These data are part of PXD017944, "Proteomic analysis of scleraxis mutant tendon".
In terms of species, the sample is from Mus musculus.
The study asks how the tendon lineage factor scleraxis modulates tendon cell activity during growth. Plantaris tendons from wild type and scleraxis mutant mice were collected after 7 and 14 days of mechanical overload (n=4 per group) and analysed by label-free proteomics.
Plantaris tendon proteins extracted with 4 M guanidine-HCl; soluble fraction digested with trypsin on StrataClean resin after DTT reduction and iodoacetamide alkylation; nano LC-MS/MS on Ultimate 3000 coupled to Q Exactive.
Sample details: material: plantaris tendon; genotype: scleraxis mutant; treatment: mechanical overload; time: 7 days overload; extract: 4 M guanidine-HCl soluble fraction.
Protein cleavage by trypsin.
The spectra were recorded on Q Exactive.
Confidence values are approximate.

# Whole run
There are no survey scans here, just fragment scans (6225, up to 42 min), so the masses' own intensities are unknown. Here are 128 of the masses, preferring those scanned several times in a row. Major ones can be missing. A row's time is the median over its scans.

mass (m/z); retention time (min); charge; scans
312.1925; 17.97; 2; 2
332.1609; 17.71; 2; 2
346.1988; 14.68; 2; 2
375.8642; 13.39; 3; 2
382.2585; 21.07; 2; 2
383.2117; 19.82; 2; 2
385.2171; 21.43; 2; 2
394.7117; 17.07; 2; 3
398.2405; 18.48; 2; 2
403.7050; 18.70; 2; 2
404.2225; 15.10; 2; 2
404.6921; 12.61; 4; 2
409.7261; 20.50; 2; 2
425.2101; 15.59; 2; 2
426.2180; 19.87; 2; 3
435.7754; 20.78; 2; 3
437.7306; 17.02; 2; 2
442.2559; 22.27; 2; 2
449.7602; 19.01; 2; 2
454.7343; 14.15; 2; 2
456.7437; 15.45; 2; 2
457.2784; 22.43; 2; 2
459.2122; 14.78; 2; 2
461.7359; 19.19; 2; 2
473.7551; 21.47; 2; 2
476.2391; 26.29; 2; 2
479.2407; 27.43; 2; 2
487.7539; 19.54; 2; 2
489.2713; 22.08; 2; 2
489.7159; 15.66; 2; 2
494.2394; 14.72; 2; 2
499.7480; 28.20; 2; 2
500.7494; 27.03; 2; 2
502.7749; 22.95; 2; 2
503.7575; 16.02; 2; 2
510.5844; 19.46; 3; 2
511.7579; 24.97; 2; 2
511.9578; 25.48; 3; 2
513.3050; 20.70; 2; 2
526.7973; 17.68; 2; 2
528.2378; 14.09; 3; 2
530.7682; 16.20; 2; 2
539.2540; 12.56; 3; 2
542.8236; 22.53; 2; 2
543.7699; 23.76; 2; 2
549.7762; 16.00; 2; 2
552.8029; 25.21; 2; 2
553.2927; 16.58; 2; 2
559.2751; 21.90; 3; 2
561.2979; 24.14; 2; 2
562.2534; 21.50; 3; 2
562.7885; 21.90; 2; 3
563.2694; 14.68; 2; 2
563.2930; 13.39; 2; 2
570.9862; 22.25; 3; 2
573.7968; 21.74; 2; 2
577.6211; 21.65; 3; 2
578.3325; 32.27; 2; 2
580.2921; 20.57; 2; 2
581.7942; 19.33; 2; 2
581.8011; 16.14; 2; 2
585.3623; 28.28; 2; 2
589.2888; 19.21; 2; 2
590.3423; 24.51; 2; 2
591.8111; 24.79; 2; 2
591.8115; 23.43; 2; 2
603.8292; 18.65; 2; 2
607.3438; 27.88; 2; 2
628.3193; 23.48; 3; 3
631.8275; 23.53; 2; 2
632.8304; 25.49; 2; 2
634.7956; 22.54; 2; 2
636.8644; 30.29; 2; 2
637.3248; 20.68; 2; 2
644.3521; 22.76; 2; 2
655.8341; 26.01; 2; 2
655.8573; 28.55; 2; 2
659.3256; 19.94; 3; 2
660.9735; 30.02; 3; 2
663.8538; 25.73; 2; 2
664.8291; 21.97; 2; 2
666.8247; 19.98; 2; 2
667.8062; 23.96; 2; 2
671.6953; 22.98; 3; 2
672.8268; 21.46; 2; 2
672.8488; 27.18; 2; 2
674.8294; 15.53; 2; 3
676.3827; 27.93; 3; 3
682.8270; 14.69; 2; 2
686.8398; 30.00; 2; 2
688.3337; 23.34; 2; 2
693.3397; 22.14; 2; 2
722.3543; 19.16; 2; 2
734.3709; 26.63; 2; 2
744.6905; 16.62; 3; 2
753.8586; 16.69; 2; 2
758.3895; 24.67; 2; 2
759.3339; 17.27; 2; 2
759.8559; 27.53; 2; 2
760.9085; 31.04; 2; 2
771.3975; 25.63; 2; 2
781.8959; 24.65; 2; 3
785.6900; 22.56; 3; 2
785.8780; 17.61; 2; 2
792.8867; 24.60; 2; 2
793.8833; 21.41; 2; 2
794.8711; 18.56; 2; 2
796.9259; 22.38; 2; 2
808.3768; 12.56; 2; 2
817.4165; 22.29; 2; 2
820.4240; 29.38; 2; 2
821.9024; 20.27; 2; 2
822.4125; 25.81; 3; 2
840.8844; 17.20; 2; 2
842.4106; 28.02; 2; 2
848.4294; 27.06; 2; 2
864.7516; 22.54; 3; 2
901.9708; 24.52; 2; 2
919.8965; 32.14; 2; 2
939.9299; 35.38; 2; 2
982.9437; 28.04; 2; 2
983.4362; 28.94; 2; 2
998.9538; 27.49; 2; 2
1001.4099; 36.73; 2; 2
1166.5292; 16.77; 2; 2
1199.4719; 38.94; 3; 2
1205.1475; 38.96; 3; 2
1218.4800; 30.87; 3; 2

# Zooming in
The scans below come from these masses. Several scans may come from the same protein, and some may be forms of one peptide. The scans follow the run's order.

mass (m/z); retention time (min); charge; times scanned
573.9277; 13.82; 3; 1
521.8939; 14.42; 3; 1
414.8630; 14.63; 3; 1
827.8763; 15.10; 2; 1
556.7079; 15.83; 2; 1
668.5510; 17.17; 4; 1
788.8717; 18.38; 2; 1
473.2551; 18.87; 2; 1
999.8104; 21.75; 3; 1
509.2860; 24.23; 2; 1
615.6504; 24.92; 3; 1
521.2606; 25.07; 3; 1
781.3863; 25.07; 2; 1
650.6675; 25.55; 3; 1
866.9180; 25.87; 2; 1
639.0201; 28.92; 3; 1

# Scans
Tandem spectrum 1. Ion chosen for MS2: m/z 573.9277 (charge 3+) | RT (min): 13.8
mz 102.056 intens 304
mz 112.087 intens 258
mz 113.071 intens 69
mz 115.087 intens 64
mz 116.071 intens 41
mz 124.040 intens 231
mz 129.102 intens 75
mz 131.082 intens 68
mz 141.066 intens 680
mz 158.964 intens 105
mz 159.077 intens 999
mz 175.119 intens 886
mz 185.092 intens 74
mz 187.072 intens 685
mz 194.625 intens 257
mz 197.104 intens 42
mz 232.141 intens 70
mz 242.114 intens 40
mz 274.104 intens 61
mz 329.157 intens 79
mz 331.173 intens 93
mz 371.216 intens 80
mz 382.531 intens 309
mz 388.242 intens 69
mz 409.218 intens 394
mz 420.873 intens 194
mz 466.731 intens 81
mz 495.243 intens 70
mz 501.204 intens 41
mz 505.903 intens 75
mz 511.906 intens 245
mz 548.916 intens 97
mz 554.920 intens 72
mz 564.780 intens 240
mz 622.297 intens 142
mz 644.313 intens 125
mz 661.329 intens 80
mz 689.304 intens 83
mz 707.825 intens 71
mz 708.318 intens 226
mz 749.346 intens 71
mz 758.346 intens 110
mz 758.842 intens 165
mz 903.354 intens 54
Suggested sequence: GETGDDGRDGVGSEGRR 90%
Protein: Collagen alpha-3(VI) chain (Col6a3, E9PWQ3)
Marked peaks: 159.077 = a2; 175.119 = y1; 187.072 = b2; 409.218 = y8(2+); 102.056 = imm. E; 112.087 = imm. R-NH3; 194.625 = y3(2+); 511.906 = y15(3+); 564.780 = y11-NH3(2+); 708.318 = y14-NH3(2+); 758.842 = y15-NH3(2+); 622.297 = y12-NH3(2+); 644.313 = y6-NH3; 758.346 = y15-H2O(2+); 331.173 = y6(2+); 466.731 = y9(2+); 371.216 = y3-NH3; 329.157 = int(DGR); 554.920 = y16(3+); 707.825 = y14-H2O(2+); 388.242 = y3; 274.104 = int(TGD); 903.354 = b9

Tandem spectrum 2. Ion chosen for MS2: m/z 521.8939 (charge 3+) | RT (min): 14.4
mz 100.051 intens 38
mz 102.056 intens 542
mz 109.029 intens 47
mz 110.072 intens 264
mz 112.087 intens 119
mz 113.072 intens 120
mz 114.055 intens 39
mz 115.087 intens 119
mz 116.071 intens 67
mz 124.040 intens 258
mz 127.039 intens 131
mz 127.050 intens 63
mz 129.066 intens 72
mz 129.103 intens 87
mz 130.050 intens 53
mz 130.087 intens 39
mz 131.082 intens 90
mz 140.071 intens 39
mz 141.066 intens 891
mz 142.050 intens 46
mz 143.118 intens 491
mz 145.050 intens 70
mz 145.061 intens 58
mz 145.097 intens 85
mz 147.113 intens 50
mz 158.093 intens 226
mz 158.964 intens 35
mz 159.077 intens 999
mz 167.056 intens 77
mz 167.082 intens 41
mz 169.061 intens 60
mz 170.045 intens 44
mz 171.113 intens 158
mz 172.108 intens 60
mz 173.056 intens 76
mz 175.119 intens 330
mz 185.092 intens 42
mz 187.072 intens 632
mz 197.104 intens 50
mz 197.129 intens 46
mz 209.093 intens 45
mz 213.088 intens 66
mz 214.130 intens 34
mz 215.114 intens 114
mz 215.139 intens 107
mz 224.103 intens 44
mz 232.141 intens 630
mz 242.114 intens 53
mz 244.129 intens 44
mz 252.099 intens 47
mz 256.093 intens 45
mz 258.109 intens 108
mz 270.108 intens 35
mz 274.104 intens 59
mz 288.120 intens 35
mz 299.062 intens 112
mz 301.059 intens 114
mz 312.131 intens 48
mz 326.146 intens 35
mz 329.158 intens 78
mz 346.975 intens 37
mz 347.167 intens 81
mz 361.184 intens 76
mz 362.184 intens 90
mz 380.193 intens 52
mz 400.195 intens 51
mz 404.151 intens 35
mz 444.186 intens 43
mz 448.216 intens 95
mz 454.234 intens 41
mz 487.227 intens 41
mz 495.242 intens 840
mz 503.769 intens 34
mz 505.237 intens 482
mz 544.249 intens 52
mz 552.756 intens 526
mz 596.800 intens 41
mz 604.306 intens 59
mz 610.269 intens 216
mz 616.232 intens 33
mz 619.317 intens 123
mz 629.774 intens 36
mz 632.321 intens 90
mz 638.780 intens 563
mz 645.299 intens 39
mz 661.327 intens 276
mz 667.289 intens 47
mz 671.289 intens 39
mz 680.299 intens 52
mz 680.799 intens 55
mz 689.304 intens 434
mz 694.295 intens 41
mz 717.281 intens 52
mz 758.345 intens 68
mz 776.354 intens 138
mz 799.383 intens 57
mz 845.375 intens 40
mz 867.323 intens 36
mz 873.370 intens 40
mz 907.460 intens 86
Compared with scan 1, this peptide measures about 156.10 Da lighter. Recurring here: that scan's b2 and y1. Moved by the same mass: that scan's y3 to 232.141 (y2 here).
Suggested sequence: GETGDDGRDGVGSEGR 99%
Protein: Collagen alpha-3(VI) chain (Col6a3, E9PWQ3)
Marked peaks: 159.077 = a2; 495.242 = y10(2+); 187.072 = b2; 232.141 = y2; 638.780 = y13(2+); 102.056 = imm. E; 552.756 = y11(2+); 505.237 = y5; 689.304 = y14(2+); 175.119 = y1; 661.327 = y7; 158.093 = y1-NH3; 610.269 = y12(2+); 776.354 = y8; 112.087 = imm. R-NH3; 215.114 = y2-NH3; 448.216 = y4; 329.158 = int(DGR); 361.184 = y3; 173.056 = int(GD); 758.345 = y8-H2O; 127.050 = int(GS-H2O); 169.061 = b2-H2O; 274.104 = int(TGD); 604.306 = y6; 145.061 = int(GS); 680.799 = y14-H2O(2+) 13C; 680.299 = y14-H2O(2+); 256.093 = int(TGD-H2O); 244.129 = int(VGS); 444.186 = int(DDGR); 487.227 = y5-H2O; 629.774 = y13-H2O(2+); 288.120 = b3; 270.108 = b3-H2O; 214.130 = y2-H2O

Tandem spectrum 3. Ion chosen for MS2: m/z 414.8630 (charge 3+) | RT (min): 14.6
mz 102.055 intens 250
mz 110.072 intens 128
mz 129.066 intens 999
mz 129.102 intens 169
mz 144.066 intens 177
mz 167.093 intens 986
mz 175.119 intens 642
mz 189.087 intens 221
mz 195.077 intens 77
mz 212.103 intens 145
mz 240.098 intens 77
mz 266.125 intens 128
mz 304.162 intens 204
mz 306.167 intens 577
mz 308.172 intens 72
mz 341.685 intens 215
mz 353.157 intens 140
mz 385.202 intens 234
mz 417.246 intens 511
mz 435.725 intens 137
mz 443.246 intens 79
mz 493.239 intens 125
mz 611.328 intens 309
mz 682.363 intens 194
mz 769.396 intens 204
Suggested sequence: TASQDEVAHER 50%; else something unlisted 50%
Protein: C-type lectin domain family 2, member f (Clec2f, F5CSM8), if the peptide is right
Marked peaks: 175.119 = y1; 306.167 = y5(2+); 611.328 = y5; 102.055 = imm. E; 304.162 = y2; 110.072 = imm. H; 308.172 = int(VAH)

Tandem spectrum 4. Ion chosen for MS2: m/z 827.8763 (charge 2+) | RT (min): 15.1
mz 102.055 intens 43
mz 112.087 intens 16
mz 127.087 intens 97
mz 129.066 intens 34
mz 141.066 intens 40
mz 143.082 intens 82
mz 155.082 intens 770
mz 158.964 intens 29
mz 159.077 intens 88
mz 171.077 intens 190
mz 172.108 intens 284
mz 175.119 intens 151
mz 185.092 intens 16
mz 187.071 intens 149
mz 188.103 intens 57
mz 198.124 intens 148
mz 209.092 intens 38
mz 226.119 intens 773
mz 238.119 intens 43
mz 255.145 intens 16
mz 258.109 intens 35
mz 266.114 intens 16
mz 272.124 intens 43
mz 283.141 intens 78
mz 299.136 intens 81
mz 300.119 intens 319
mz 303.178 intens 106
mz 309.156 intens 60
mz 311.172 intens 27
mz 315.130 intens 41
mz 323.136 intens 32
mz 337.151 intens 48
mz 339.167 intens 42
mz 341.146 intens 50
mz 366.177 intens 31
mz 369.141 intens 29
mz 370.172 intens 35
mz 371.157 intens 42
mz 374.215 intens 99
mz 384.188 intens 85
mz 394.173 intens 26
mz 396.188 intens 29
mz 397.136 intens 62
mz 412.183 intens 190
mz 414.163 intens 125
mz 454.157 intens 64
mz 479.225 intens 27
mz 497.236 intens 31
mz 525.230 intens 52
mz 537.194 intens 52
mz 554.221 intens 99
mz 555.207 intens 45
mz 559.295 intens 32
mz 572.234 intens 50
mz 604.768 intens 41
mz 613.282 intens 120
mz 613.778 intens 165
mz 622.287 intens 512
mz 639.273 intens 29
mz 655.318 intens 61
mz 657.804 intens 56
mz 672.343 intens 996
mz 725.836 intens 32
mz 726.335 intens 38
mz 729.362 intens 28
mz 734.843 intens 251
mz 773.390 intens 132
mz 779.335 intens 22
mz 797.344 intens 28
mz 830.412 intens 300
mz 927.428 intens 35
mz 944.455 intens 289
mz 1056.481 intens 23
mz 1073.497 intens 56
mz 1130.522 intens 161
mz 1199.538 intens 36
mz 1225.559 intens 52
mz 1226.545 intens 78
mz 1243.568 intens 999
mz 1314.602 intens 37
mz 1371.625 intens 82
Suggested sequence: GEPGAP(ox)GENGTP(ox)GQAGAR 90%
Protein: Collagen alpha-2(I) chain (Col1a2, Q01149)
Marked peaks: 1243.568 = y13; 672.343 = y7; 226.119 = int(PGA); 155.082 = int(PG); 622.287 = y13(2+); 300.119 = int(P(ox)GE); 830.412 = y9; 944.455 = y10; 734.843 = y16(2+); 171.077 = int(P(ox)G); 412.183 = b5; 613.778 = y13-NH3(2+); 1130.522 = y12; 175.119 = y1; 187.071 = b2; 773.390 = y8; 414.163 = int(P(ox)GEN); 613.282 = y13-H2O(2+); 303.178 = y3; 374.215 = y4; 127.087 = int(PG-CO); 159.077 = a2; 384.188 = a5; 143.082 = int(P(ox)G-CO); 1371.625 = y15; 299.136 = int(P(ox)GQ); 1226.545 = y13-NH3; 655.318 = y7-NH3; 1073.497 = y11; 657.804 = y14(2+); 1225.559 = y13-H2O; 525.230 = b6; 341.146 = b4; 572.234 = int(P(ox)GENGT); 102.055 = imm. E; 272.124 = int(GTP(ox)); 371.157 = int(AP(ox)GE); 339.167 = int(PGAP(ox)); 726.335 = y16-NH3(2+); 1314.602 = y14; 370.172 = int(P(ox)GQA); 927.428 = y10-NH3; 129.066 = int(GA); 725.836 = y16-H2O(2+); 323.136 = b4-H2O; 559.295 = y6; 497.236 = a6; 396.188 = int(PGAP(ox)G); 394.173 = b5-H2O; 1056.481 = y11-NH3; 112.087 = imm. R-NH3; 266.114 = b3-H2O; 185.092 = int(AP(ox))

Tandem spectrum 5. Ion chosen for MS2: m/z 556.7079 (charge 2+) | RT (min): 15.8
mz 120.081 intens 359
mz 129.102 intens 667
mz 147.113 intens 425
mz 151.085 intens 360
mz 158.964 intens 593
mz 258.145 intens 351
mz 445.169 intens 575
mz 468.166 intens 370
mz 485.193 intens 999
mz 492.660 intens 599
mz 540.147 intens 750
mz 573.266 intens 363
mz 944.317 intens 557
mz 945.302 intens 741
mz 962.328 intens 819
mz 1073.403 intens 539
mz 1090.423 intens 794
Suggested sequence: unidentified

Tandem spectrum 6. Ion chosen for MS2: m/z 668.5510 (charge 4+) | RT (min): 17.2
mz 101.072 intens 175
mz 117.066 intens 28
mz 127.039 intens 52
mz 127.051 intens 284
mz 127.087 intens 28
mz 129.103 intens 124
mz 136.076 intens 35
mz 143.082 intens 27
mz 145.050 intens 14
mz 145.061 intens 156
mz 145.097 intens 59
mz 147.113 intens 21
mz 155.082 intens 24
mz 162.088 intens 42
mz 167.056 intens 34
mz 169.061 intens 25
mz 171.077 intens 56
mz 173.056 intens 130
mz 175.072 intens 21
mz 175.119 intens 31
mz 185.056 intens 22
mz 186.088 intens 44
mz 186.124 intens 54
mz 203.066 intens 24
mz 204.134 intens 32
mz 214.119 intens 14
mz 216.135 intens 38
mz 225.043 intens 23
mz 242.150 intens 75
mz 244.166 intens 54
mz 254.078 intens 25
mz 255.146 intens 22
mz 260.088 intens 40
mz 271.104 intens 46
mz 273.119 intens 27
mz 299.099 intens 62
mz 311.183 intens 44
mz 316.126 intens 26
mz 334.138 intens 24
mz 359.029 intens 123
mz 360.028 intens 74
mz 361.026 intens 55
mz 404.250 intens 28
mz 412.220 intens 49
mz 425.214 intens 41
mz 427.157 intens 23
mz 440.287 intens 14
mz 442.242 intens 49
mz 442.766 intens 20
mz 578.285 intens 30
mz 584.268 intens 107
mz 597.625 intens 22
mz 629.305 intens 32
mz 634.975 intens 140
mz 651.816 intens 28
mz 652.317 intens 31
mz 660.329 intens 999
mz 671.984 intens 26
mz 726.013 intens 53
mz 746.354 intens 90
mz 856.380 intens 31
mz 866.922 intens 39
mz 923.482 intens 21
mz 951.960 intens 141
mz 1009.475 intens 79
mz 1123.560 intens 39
Suggested sequence: unassigned

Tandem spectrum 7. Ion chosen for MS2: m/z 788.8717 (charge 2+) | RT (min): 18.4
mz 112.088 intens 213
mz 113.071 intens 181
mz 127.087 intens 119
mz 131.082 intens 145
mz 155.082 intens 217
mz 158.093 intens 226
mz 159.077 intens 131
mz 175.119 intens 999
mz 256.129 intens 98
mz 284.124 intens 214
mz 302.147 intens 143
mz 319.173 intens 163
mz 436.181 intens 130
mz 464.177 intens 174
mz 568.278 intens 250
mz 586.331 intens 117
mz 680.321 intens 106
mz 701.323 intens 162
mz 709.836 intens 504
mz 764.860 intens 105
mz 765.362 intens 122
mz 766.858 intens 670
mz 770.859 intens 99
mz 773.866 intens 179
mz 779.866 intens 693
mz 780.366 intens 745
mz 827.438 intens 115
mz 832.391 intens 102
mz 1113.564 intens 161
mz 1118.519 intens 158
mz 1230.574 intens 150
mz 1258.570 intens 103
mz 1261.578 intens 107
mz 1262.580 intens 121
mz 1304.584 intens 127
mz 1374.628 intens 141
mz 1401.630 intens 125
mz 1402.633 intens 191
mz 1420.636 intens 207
Suggested sequence: GTPGESGAAGPSGPIGSR + a sodium ion in place of a proton (+21.982 Da) (site open) 40%; else something unlisted 60%
Protein: Collagen alpha-2(I) chain (Col1a2, Q01149), if the peptide is right
Marked peaks: 175.119 = y1; 780.366 = precursor-H2O(2+) 13C; 779.866 = precursor-H2O(2+); 709.836 = y16(2+); 158.093 = y1-NH3; 155.082 = int(PG); 112.088 = imm. R-NH3; 1402.633 = b17; 464.177 = b5; 319.173 = y3; 701.323 = y16-NH3(2+); 1113.564 = y13; 1230.574 = a15; 131.082 = a2; 302.147 = y3-NH3; 1374.628 = a17; 159.077 = b2; 436.181 = a5; 1304.584 = y15-NH3; 1401.630 = y16-NH3; 127.087 = int(PG-CO); 586.331 = y6; 827.438 = y9; 1258.570 = b15; 256.129 = b3

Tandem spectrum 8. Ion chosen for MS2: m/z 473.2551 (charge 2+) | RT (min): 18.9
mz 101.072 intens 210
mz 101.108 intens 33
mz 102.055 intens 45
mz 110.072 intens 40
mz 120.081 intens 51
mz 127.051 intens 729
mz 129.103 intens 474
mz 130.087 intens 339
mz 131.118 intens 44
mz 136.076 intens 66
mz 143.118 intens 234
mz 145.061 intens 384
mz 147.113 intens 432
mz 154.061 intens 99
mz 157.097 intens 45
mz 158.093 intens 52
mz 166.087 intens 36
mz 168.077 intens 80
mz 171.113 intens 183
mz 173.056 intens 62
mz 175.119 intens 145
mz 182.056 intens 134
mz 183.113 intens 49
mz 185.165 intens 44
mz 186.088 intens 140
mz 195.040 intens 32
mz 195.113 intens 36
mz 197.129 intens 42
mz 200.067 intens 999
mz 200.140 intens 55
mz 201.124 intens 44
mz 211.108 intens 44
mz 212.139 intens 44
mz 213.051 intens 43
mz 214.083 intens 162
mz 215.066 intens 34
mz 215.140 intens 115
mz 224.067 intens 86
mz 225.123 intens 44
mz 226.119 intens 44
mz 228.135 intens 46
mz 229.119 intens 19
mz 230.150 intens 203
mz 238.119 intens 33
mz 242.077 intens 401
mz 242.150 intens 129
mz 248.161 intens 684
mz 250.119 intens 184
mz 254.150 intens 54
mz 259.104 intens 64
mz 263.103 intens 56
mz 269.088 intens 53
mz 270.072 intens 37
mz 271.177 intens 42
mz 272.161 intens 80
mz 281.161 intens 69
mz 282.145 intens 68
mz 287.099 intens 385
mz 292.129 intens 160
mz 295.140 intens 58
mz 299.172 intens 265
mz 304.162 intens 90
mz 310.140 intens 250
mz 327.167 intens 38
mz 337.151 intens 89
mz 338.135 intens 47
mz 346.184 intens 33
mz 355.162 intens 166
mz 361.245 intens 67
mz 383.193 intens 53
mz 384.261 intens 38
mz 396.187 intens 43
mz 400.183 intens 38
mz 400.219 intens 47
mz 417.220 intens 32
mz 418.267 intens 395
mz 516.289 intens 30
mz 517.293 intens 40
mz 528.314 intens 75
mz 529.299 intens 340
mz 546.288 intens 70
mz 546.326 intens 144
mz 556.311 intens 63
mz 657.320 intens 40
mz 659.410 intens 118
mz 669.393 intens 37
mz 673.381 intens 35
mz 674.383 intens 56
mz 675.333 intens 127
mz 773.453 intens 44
Suggested sequence: KAAEEELR 35%; else something unlisted 65%
Protein: Sterile alpha motif domain-containing protein 9-like (Samd9l, Q69Z37), if the peptide is right
Marked peaks: 175.119 = y1; 675.333 = y5; 546.288 = y4; 200.140 = b2; 254.150 = b3-NH3; 383.193 = b4-NH3; 158.093 = y1-NH3; 183.113 = b2-NH3; 400.219 = b4; 102.055 = imm. E; 271.177 = b3; 657.320 = y5-H2O; 101.108 = a1

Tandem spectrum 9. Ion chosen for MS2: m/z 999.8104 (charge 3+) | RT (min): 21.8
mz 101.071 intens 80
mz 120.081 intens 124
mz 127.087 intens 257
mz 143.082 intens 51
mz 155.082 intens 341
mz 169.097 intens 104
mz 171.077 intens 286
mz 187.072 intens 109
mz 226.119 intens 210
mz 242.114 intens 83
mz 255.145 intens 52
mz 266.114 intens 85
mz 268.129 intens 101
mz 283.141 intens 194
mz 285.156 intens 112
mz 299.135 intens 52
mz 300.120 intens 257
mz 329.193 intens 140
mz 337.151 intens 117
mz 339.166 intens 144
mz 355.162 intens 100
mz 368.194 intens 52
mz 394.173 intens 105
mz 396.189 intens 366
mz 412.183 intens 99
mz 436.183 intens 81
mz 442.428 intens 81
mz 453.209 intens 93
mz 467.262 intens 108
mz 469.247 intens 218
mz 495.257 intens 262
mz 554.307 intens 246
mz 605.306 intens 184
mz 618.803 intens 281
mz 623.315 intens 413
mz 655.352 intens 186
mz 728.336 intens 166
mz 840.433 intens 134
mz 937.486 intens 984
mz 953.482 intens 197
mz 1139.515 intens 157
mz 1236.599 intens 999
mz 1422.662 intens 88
Suggested sequence: GPP(ox)GAVGAP(ox)GPQGFQGPAGEP(ox)GEPGQTGPAGPR 30%; else something unlisted 70%
Protein: Collagen alpha-2(I) chain (Col1a2, Q01149), if the peptide is right
Marked peaks: 1236.599 = y13; 937.486 = y10; 623.315 = b8; 396.189 = b5; 155.082 = b2; 171.077 = int(P(ox)G); 618.803 = y13(2+); 495.257 = b6; 300.120 = int(GEP(ox)); 127.087 = a2; 554.307 = y6; 469.247 = y10(2+); 226.119 = int(PQ); 283.141 = int(GPQ); 655.352 = y7; 605.306 = b8-H2O; 339.166 = int(PP(ox)GA); 329.193 = y3; 840.433 = y9; 120.081 = imm. F; 285.156 = int(GAVG); 187.072 = int(GE); 467.262 = a6; 169.097 = int(PA); 268.129 = b3; 355.162 = int(PAGE); 412.183 = int(EPGQ); 453.209 = int(P(ox)GPQG); 1422.662 = y15; 242.114 = int(P(ox)GA); 101.071 = imm. Q; 368.194 = a5; 299.135 = int(GAP(ox)G); 255.145 = y2-NH3; 143.082 = int(P(ox)G-CO)

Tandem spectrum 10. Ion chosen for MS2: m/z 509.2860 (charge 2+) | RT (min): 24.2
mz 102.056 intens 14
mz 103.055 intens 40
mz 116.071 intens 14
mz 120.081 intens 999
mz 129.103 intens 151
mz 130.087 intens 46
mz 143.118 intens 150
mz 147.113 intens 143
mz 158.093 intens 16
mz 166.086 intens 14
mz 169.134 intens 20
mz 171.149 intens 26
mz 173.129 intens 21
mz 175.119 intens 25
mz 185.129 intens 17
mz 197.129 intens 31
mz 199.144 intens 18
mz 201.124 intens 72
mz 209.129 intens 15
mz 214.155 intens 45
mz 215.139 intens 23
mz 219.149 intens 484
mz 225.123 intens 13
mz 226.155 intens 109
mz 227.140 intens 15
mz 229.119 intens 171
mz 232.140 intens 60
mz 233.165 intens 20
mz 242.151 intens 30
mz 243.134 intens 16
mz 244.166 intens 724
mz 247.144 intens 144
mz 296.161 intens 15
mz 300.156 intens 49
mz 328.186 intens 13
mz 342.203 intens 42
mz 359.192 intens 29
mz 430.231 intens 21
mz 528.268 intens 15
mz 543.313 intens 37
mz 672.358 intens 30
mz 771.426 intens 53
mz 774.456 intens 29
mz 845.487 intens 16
Suggested sequence: FVVELADPK 99%
Protein: Myosin-binding protein C, slow-type (Mybpc1, A0A571BEN1)
Marked peaks: 120.081 = imm. F; 244.166 = y2; 219.149 = a2; 229.119 = int(VE); 129.103 = y1-H2O; 247.144 = b2; 147.113 = y1; 226.155 = y2-H2O; 201.124 = int(VE-CO); 771.426 = y7; 300.156 = int(LAD); 130.087 = y1-NH3; 342.203 = int(VEL); 543.313 = y5; 672.358 = y6; 359.192 = y3; 171.149 = int(VV-CO); 215.139 = int(EL-CO); 430.231 = y4; 199.144 = int(VV); 185.129 = int(LA); 243.134 = int(EL); 227.140 = y2-NH3; 102.056 = imm. E; 225.123 = int(EL-H2O); 328.186 = int(VVE)

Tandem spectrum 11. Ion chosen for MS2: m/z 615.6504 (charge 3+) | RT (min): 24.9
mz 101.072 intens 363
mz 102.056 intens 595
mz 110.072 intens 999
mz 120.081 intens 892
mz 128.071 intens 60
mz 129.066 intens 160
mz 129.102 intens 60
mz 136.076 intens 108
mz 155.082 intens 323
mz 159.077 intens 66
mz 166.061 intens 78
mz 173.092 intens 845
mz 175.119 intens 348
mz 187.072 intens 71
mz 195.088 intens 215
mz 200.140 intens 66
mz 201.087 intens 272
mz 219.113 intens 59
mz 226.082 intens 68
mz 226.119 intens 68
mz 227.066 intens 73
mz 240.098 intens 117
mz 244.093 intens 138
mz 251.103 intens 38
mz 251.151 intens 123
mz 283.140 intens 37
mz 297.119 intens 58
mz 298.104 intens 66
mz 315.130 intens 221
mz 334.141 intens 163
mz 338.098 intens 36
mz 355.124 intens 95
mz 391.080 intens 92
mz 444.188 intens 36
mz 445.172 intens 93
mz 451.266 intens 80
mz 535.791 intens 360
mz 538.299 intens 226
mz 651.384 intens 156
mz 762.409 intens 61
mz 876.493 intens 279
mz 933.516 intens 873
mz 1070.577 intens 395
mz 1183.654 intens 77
Suggested sequence: AEQDAFIHGPQLSYLR 99%
Protein: Keratocan (Kera, O35367)
Marked peaks: 110.072 = imm. H; 120.081 = imm. F; 933.516 = y8; 173.092 = a2; 102.056 = imm. E; 1070.577 = y9; 101.072 = imm. Q; 535.791 = y9(2+); 175.119 = y1; 155.082 = int(GP); 876.493 = y7; 201.087 = b2; 538.299 = y4; 315.130 = int(QDA); 195.088 = int(HG); 334.141 = int(DAF); 651.384 = y5; 244.093 = int(QD); 251.151 = int(IH); 136.076 = imm. Y; 451.266 = y3; 1183.654 = y10; 187.072 = int(DA); 226.119 = int(PQ); 159.077 = int(DA-CO); 762.409 = y6-NH3; 219.113 = int(AF); 251.103 = int(SY); 283.140 = int(GPQ)

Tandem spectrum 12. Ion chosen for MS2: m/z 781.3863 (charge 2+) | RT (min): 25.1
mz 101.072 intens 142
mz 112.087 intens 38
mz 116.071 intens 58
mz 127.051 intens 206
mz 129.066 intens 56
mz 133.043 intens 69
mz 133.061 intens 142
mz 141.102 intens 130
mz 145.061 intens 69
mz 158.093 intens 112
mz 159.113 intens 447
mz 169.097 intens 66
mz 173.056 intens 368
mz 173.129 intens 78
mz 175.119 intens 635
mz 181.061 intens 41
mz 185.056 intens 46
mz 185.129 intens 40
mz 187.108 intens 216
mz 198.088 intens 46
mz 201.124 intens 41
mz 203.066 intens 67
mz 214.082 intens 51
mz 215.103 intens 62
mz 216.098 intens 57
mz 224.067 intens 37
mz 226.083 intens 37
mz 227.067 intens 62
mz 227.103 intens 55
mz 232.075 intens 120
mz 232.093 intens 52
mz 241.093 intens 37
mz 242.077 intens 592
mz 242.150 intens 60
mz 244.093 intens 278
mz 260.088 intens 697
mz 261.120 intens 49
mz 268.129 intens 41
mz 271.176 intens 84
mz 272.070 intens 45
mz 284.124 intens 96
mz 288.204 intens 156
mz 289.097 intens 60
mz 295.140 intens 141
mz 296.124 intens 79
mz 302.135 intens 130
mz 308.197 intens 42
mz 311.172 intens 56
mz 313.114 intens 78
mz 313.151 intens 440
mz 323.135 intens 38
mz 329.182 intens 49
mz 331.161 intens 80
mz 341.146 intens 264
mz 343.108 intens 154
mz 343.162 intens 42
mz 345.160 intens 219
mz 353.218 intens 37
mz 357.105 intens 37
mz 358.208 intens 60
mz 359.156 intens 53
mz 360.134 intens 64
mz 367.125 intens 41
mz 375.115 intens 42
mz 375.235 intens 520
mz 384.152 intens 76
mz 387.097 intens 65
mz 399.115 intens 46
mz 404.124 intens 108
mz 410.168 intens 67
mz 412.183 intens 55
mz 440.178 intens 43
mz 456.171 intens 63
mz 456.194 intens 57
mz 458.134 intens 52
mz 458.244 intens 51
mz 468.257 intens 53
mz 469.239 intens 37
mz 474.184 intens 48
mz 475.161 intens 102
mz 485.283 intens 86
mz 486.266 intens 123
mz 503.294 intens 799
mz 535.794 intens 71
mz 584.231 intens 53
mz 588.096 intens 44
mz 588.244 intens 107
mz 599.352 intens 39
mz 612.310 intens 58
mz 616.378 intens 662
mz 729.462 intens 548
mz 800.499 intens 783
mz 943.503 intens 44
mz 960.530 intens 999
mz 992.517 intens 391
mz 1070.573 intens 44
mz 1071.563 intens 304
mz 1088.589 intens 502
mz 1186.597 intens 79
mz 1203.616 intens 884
Suggested sequence: GDSVDQC(cam)ALIQSIR 99%
Protein: Collagen alpha-3(VI) chain (Col6a3, E9PWQ3)
Marked peaks: 960.530 = y8; 1203.616 = y10; 503.294 = y4; 800.499 = y7; 260.088 = b3; 616.378 = y5; 175.119 = y1; 242.077 = b3-H2O; 729.462 = y6; 375.235 = y3; 1088.589 = y9; 159.113 = int(SV-CO); 173.056 = b2; 1071.563 = y9-NH3; 244.093 = int(DQ); 341.146 = b4-H2O; 345.160 = int(C(cam)AL); 187.108 = int(SV); 288.204 = y2; 101.072 = imm. Q; 302.135 = int(DSV); 486.266 = y4-NH3; 232.075 = int(C(cam)A); 158.093 = y1-NH3; 404.124 = int(DQC(cam)); 475.161 = int(DQC(cam)A); 284.124 = int(DSV-H2O); 485.283 = y4-H2O; 271.176 = y2-NH3; 331.161 = a4; 1186.597 = y10-NH3; 173.129 = int(SI-CO); 535.794 = y9-H2O(2+); 133.043 = imm. C(cam); 145.061 = a2; 203.066 = int(DS); 169.097 = int(SV-H2O); 360.134 = int(QC(cam)A); 456.171 = b5-H2O; 215.103 = int(VD); 358.208 = y3-NH3; 289.097 = int(QC(cam)); 242.150 = int(IQ); 216.098 = int(QS); 311.172 = int(IQS-H2O); 584.231 = b6-H2O; 359.156 = b4; 232.093 = a3; 458.244 = int(C(cam)ALI); 329.182 = int(IQS); 474.184 = b5; 198.088 = int(QS-H2O); 185.056 = int(DS-H2O); 1070.573 = y9-H2O; 943.503 = y8-NH3; 343.162 = int(VDQ); 201.124 = int(SI); 185.129 = int(AL); 599.352 = y5-NH3; 112.087 = imm. R-NH3

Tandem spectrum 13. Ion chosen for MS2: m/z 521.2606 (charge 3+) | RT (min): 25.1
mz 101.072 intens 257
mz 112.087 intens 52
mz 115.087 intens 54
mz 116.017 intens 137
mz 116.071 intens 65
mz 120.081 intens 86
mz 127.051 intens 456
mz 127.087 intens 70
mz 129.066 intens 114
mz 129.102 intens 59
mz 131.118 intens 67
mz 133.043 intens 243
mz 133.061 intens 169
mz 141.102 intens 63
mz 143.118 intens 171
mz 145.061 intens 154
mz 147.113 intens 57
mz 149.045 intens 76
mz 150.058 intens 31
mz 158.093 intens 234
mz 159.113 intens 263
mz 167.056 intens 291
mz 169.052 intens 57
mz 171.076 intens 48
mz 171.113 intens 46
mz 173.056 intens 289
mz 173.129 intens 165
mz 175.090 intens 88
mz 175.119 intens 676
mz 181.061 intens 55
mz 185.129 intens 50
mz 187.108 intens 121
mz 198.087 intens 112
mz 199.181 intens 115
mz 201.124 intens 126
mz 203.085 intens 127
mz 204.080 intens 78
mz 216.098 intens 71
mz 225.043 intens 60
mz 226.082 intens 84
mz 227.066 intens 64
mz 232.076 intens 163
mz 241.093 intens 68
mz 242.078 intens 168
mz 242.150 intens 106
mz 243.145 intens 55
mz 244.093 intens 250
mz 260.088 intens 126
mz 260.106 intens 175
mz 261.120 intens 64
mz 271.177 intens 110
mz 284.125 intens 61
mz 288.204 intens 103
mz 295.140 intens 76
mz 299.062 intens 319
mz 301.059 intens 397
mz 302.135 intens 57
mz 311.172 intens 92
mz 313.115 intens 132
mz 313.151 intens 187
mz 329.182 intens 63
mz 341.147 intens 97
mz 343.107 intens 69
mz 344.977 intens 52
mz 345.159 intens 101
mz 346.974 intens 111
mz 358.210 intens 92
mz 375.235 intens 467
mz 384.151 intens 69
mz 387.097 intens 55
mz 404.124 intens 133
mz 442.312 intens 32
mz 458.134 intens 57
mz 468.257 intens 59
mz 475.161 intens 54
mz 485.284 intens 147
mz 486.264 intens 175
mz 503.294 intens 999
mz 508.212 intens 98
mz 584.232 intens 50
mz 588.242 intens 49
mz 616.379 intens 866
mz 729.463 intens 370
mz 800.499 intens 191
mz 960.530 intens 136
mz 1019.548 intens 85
The same neutral mass as scan 12, at another charge and at about the same time. The peaks in common include scan 12's y1, y2, y3, y4, y5, y6, y7 and y8.
Suggested sequence: GDSVDQC(cam)ALIQSIR 99%
Protein: Collagen alpha-3(VI) chain (Col6a3, E9PWQ3)
Marked peaks: 503.294 = y4; 616.379 = y5; 175.119 = y1; 375.235 = y3; 729.463 = y6; 173.056 = b2; 159.113 = int(SV-CO); 101.072 = imm. Q; 244.093 = int(DQ); 133.043 = imm. C(cam); 158.093 = y1-NH3; 800.499 = y7; 486.264 = y4-NH3; 242.078 = b3-H2O; 173.129 = int(SI-CO); 232.076 = int(C(cam)A); 145.061 = a2; 485.284 = y4-H2O; 960.530 = y8; 404.124 = int(DQC(cam)); 201.124 = int(SI); 260.088 = b3; 187.108 = int(SV); 198.087 = int(QS-H2O); 271.177 = y2-NH3; 242.150 = int(IQ); 288.204 = y2; 345.159 = int(C(cam)AL); 341.147 = b4-H2O; 358.210 = y3-NH3; 311.172 = int(IQS-H2O); 204.080 = int(C(cam)A-CO); 216.098 = int(QS); 329.182 = int(IQS); 284.125 = int(DSV-H2O); 302.135 = int(DSV); 243.145 = y4-H2O(2+); 475.161 = int(DQC(cam)A); 112.087 = imm. R-NH3; 185.129 = int(AL); 584.232 = b6-H2O

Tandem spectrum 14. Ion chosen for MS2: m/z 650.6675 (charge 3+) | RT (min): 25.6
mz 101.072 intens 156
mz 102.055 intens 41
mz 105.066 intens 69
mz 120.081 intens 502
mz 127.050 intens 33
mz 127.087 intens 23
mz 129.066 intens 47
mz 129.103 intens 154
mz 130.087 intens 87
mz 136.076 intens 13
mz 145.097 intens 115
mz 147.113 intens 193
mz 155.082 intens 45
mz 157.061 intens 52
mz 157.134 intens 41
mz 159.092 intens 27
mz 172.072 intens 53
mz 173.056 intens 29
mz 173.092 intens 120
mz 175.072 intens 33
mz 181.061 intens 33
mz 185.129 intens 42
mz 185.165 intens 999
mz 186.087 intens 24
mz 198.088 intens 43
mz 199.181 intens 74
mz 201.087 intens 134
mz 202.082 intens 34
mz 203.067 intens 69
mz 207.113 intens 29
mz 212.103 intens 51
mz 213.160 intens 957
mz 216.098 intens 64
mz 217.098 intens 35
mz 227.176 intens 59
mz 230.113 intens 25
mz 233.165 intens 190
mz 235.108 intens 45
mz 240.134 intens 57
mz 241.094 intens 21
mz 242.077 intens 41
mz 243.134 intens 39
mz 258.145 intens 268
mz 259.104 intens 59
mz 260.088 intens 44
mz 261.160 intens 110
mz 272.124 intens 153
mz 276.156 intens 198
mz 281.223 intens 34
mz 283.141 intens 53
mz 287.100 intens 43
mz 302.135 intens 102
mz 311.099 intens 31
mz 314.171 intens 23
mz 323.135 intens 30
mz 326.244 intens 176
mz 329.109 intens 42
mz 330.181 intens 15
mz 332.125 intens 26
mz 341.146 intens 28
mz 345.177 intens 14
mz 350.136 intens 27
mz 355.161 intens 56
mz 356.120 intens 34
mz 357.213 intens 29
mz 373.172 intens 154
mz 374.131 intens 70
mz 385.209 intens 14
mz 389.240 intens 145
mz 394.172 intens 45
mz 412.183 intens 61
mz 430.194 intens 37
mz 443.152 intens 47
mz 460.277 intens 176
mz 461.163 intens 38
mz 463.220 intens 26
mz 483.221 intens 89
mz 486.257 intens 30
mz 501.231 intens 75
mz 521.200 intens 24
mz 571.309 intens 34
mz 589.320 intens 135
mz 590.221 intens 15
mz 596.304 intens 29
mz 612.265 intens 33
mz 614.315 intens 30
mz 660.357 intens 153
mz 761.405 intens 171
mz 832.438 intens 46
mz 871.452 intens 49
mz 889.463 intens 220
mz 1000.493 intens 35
Suggested sequence: VLLFSDGNSQGATAEAIEK 99%
Protein: Collagen alpha-1(VI) chain (Col6a1, Q04857)
Marked peaks: 185.165 = a2; 213.160 = b2; 120.081 = imm. F; 258.145 = y2-H2O; 889.463 = y9; 276.156 = y2; 147.113 = y1; 233.165 = int(LF-CO); 460.277 = y4; 326.244 = b3; 761.405 = y7; 101.072 = imm. Q; 129.103 = y1-H2O; 373.172 = int(ATAE); 272.124 = int(AEA); 660.357 = y6; 389.240 = y3; 589.320 = y5; 201.087 = int(AE); 173.092 = int(AT); 145.097 = int(AT-CO); 261.160 = int(LF); 302.135 = int(TAE); 130.087 = y1-NH3; 199.181 = int(LL-CO); 374.131 = int(SDGN); 203.067 = int(SD); 216.098 = int(SQ); 259.104 = int(GNS); 227.176 = int(LL); 172.072 = int(GN); 212.103 = int(GAT-H2O); 871.452 = y9-H2O; 129.066 = int(GA); 832.438 = y8; 235.108 = int(FS); 155.082 = int(AT-H2O); 260.088 = int(SDG); 198.088 = int(SQ-H2O); 287.100 = int(DGN); 185.129 = int(AI); 157.134 = int(AI-CO); 242.077 = int(SDG-H2O); 102.055 = imm. E; 243.134 = int(IE); 1000.493 = y10-NH3; 217.098 = int(FS-H2O); 202.082 = int(NS); 571.309 = y5-H2O; 175.072 = int(SD-CO); 207.113 = int(FS-CO); 173.056 = int(DG); 350.136 = int(FSD); 463.220 = int(LFSD); 332.125 = int(FSD-H2O); 230.113 = int(GAT); 186.087 = int(QG); 314.171 = int(EAI); 241.094 = int(GNS-H2O); 385.209 = int(AEAI)

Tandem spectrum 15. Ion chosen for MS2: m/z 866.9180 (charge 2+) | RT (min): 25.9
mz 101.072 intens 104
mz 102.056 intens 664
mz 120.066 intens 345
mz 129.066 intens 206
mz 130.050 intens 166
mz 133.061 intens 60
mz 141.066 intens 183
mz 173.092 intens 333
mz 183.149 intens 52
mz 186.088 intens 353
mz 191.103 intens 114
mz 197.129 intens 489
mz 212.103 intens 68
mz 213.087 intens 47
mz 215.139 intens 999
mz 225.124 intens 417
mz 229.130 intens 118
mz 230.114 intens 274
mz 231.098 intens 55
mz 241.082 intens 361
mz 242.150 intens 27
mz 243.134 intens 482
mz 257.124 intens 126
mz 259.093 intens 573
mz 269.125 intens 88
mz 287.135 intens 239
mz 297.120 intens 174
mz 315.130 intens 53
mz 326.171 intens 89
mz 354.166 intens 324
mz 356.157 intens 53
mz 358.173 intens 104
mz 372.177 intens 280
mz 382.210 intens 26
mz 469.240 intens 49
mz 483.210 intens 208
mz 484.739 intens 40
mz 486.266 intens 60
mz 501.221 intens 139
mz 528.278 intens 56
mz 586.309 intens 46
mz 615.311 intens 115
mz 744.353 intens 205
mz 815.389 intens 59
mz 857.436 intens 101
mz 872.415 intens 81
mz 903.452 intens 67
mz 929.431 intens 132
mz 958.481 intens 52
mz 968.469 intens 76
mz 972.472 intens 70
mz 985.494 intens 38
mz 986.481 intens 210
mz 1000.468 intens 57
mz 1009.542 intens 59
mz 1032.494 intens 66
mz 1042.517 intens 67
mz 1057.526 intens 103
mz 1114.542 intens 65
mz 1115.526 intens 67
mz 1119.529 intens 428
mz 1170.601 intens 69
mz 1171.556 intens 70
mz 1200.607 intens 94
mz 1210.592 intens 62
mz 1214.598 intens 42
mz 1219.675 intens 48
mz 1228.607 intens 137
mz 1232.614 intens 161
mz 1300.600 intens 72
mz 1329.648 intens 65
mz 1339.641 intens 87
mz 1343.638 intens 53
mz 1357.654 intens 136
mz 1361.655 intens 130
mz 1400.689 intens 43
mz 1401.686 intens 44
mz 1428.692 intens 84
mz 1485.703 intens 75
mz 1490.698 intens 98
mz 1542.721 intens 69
Suggested sequence: LEEEINRRMADDNK 60%; else ELEEINRRMADDNK 25%
Protein: Receptor-type tyrosine-protein phosphatase alpha (Ptpra, P18052), if the peptide is right
Marked peaks (best match): 215.139 = a2; 102.056 = imm. E; 243.134 = b2; 1119.529 = y9; 225.124 = b2-H2O; 354.166 = b3-H2O; 372.177 = b3; 483.210 = b4-H2O; 1232.614 = y10; 501.221 = b4; 1357.654 = b11; 1361.655 = y11; 358.173 = y3-H2O; 1490.698 = y12; 1339.641 = b11-H2O; 1343.638 = y11-H2O; 1214.598 = y10-H2O

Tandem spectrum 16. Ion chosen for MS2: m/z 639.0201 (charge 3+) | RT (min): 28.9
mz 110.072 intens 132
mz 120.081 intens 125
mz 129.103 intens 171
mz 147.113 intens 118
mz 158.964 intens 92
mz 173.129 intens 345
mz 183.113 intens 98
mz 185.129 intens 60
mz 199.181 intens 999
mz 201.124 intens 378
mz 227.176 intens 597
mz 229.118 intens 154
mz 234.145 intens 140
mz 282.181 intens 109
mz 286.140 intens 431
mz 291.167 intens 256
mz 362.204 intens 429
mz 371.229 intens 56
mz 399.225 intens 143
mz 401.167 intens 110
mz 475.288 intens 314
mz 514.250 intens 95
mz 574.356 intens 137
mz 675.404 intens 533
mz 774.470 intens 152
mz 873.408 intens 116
Suggested sequence: IILDGLDADNTVTVIAGSK 99%
Protein: Myosin-binding protein C, slow-type (Mybpc1, A0A571BEN1)
Marked peaks: 199.181 = a2; 227.176 = b2; 675.404 = y7; 286.140 = int(LDG); 362.204 = y4; 201.124 = int(TV); 173.129 = int(TV-CO); 475.288 = y5; 291.167 = y3; 129.103 = y1-H2O; 229.118 = int(LD); 774.470 = y8; 399.225 = int(ILDG); 234.145 = y2; 574.356 = y6; 147.113 = y1; 401.167 = int(DGLD); 183.113 = int(TV-H2O); 185.129 = int(IA)

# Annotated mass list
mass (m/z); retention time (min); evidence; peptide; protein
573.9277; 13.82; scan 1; GETGDDGRDGVGSEGRR; Col6a3
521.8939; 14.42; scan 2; GETGDDGRDGVGSEGR; Col6a3
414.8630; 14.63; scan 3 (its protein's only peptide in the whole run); TASQDEVAHER (uncertain); Clec2f, if the peptide is right (rests on one peptide)
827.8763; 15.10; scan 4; GEPGAP(ox)GENGTP(ox)GQAGAR; Col1a2
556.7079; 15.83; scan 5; unknown; -
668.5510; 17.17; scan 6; unknown; -
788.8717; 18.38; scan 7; GTPGESGAAGPSGPIGSR with a sodium ion in place of a proton (+21.982 Da) (unlocalised) (only a guess); Col1a2, if the peptide is right
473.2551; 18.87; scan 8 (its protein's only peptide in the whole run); KAAEEELR (only a guess); Samd9l, if the peptide is right (rests on one peptide)
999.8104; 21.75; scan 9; GPP(ox)GAVGAP(ox)GPQGFQGPAGEP(ox)GEPGQTGPAGPR (only a guess); Col1a2, if the peptide is right
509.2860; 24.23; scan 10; FVVELADPK; Mybpc1
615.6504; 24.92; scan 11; AEQDAFIHGPQLSYLR; Kera
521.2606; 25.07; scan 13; GDSVDQC(cam)ALIQSIR; Col6a3
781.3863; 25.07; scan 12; GDSVDQC(cam)ALIQSIR; Col6a3
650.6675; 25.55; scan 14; VLLFSDGNSQGATAEAIEK; Col6a1
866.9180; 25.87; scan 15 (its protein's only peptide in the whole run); LEEEINRRMADDNK (uncertain); Ptpra, if the peptide is right (rests on one peptide)
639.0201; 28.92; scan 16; IILDGLDADNTVTVIAGSK; Mybpc1

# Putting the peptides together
- Scans 1, 2, 12 and 13: 3 peptides of Collagen alpha-3(VI) chain (Col6a3, E9PWQ3). These scans cover residues 2288-2304 and 2368-2381 of its 3284 residues.
- Scans 10 and 16: 2 peptides of Myosin-binding protein C, slow-type (Mybpc1, A0A571BEN1). These scans cover residues 259-267 and 511-529 of its 1139 residues.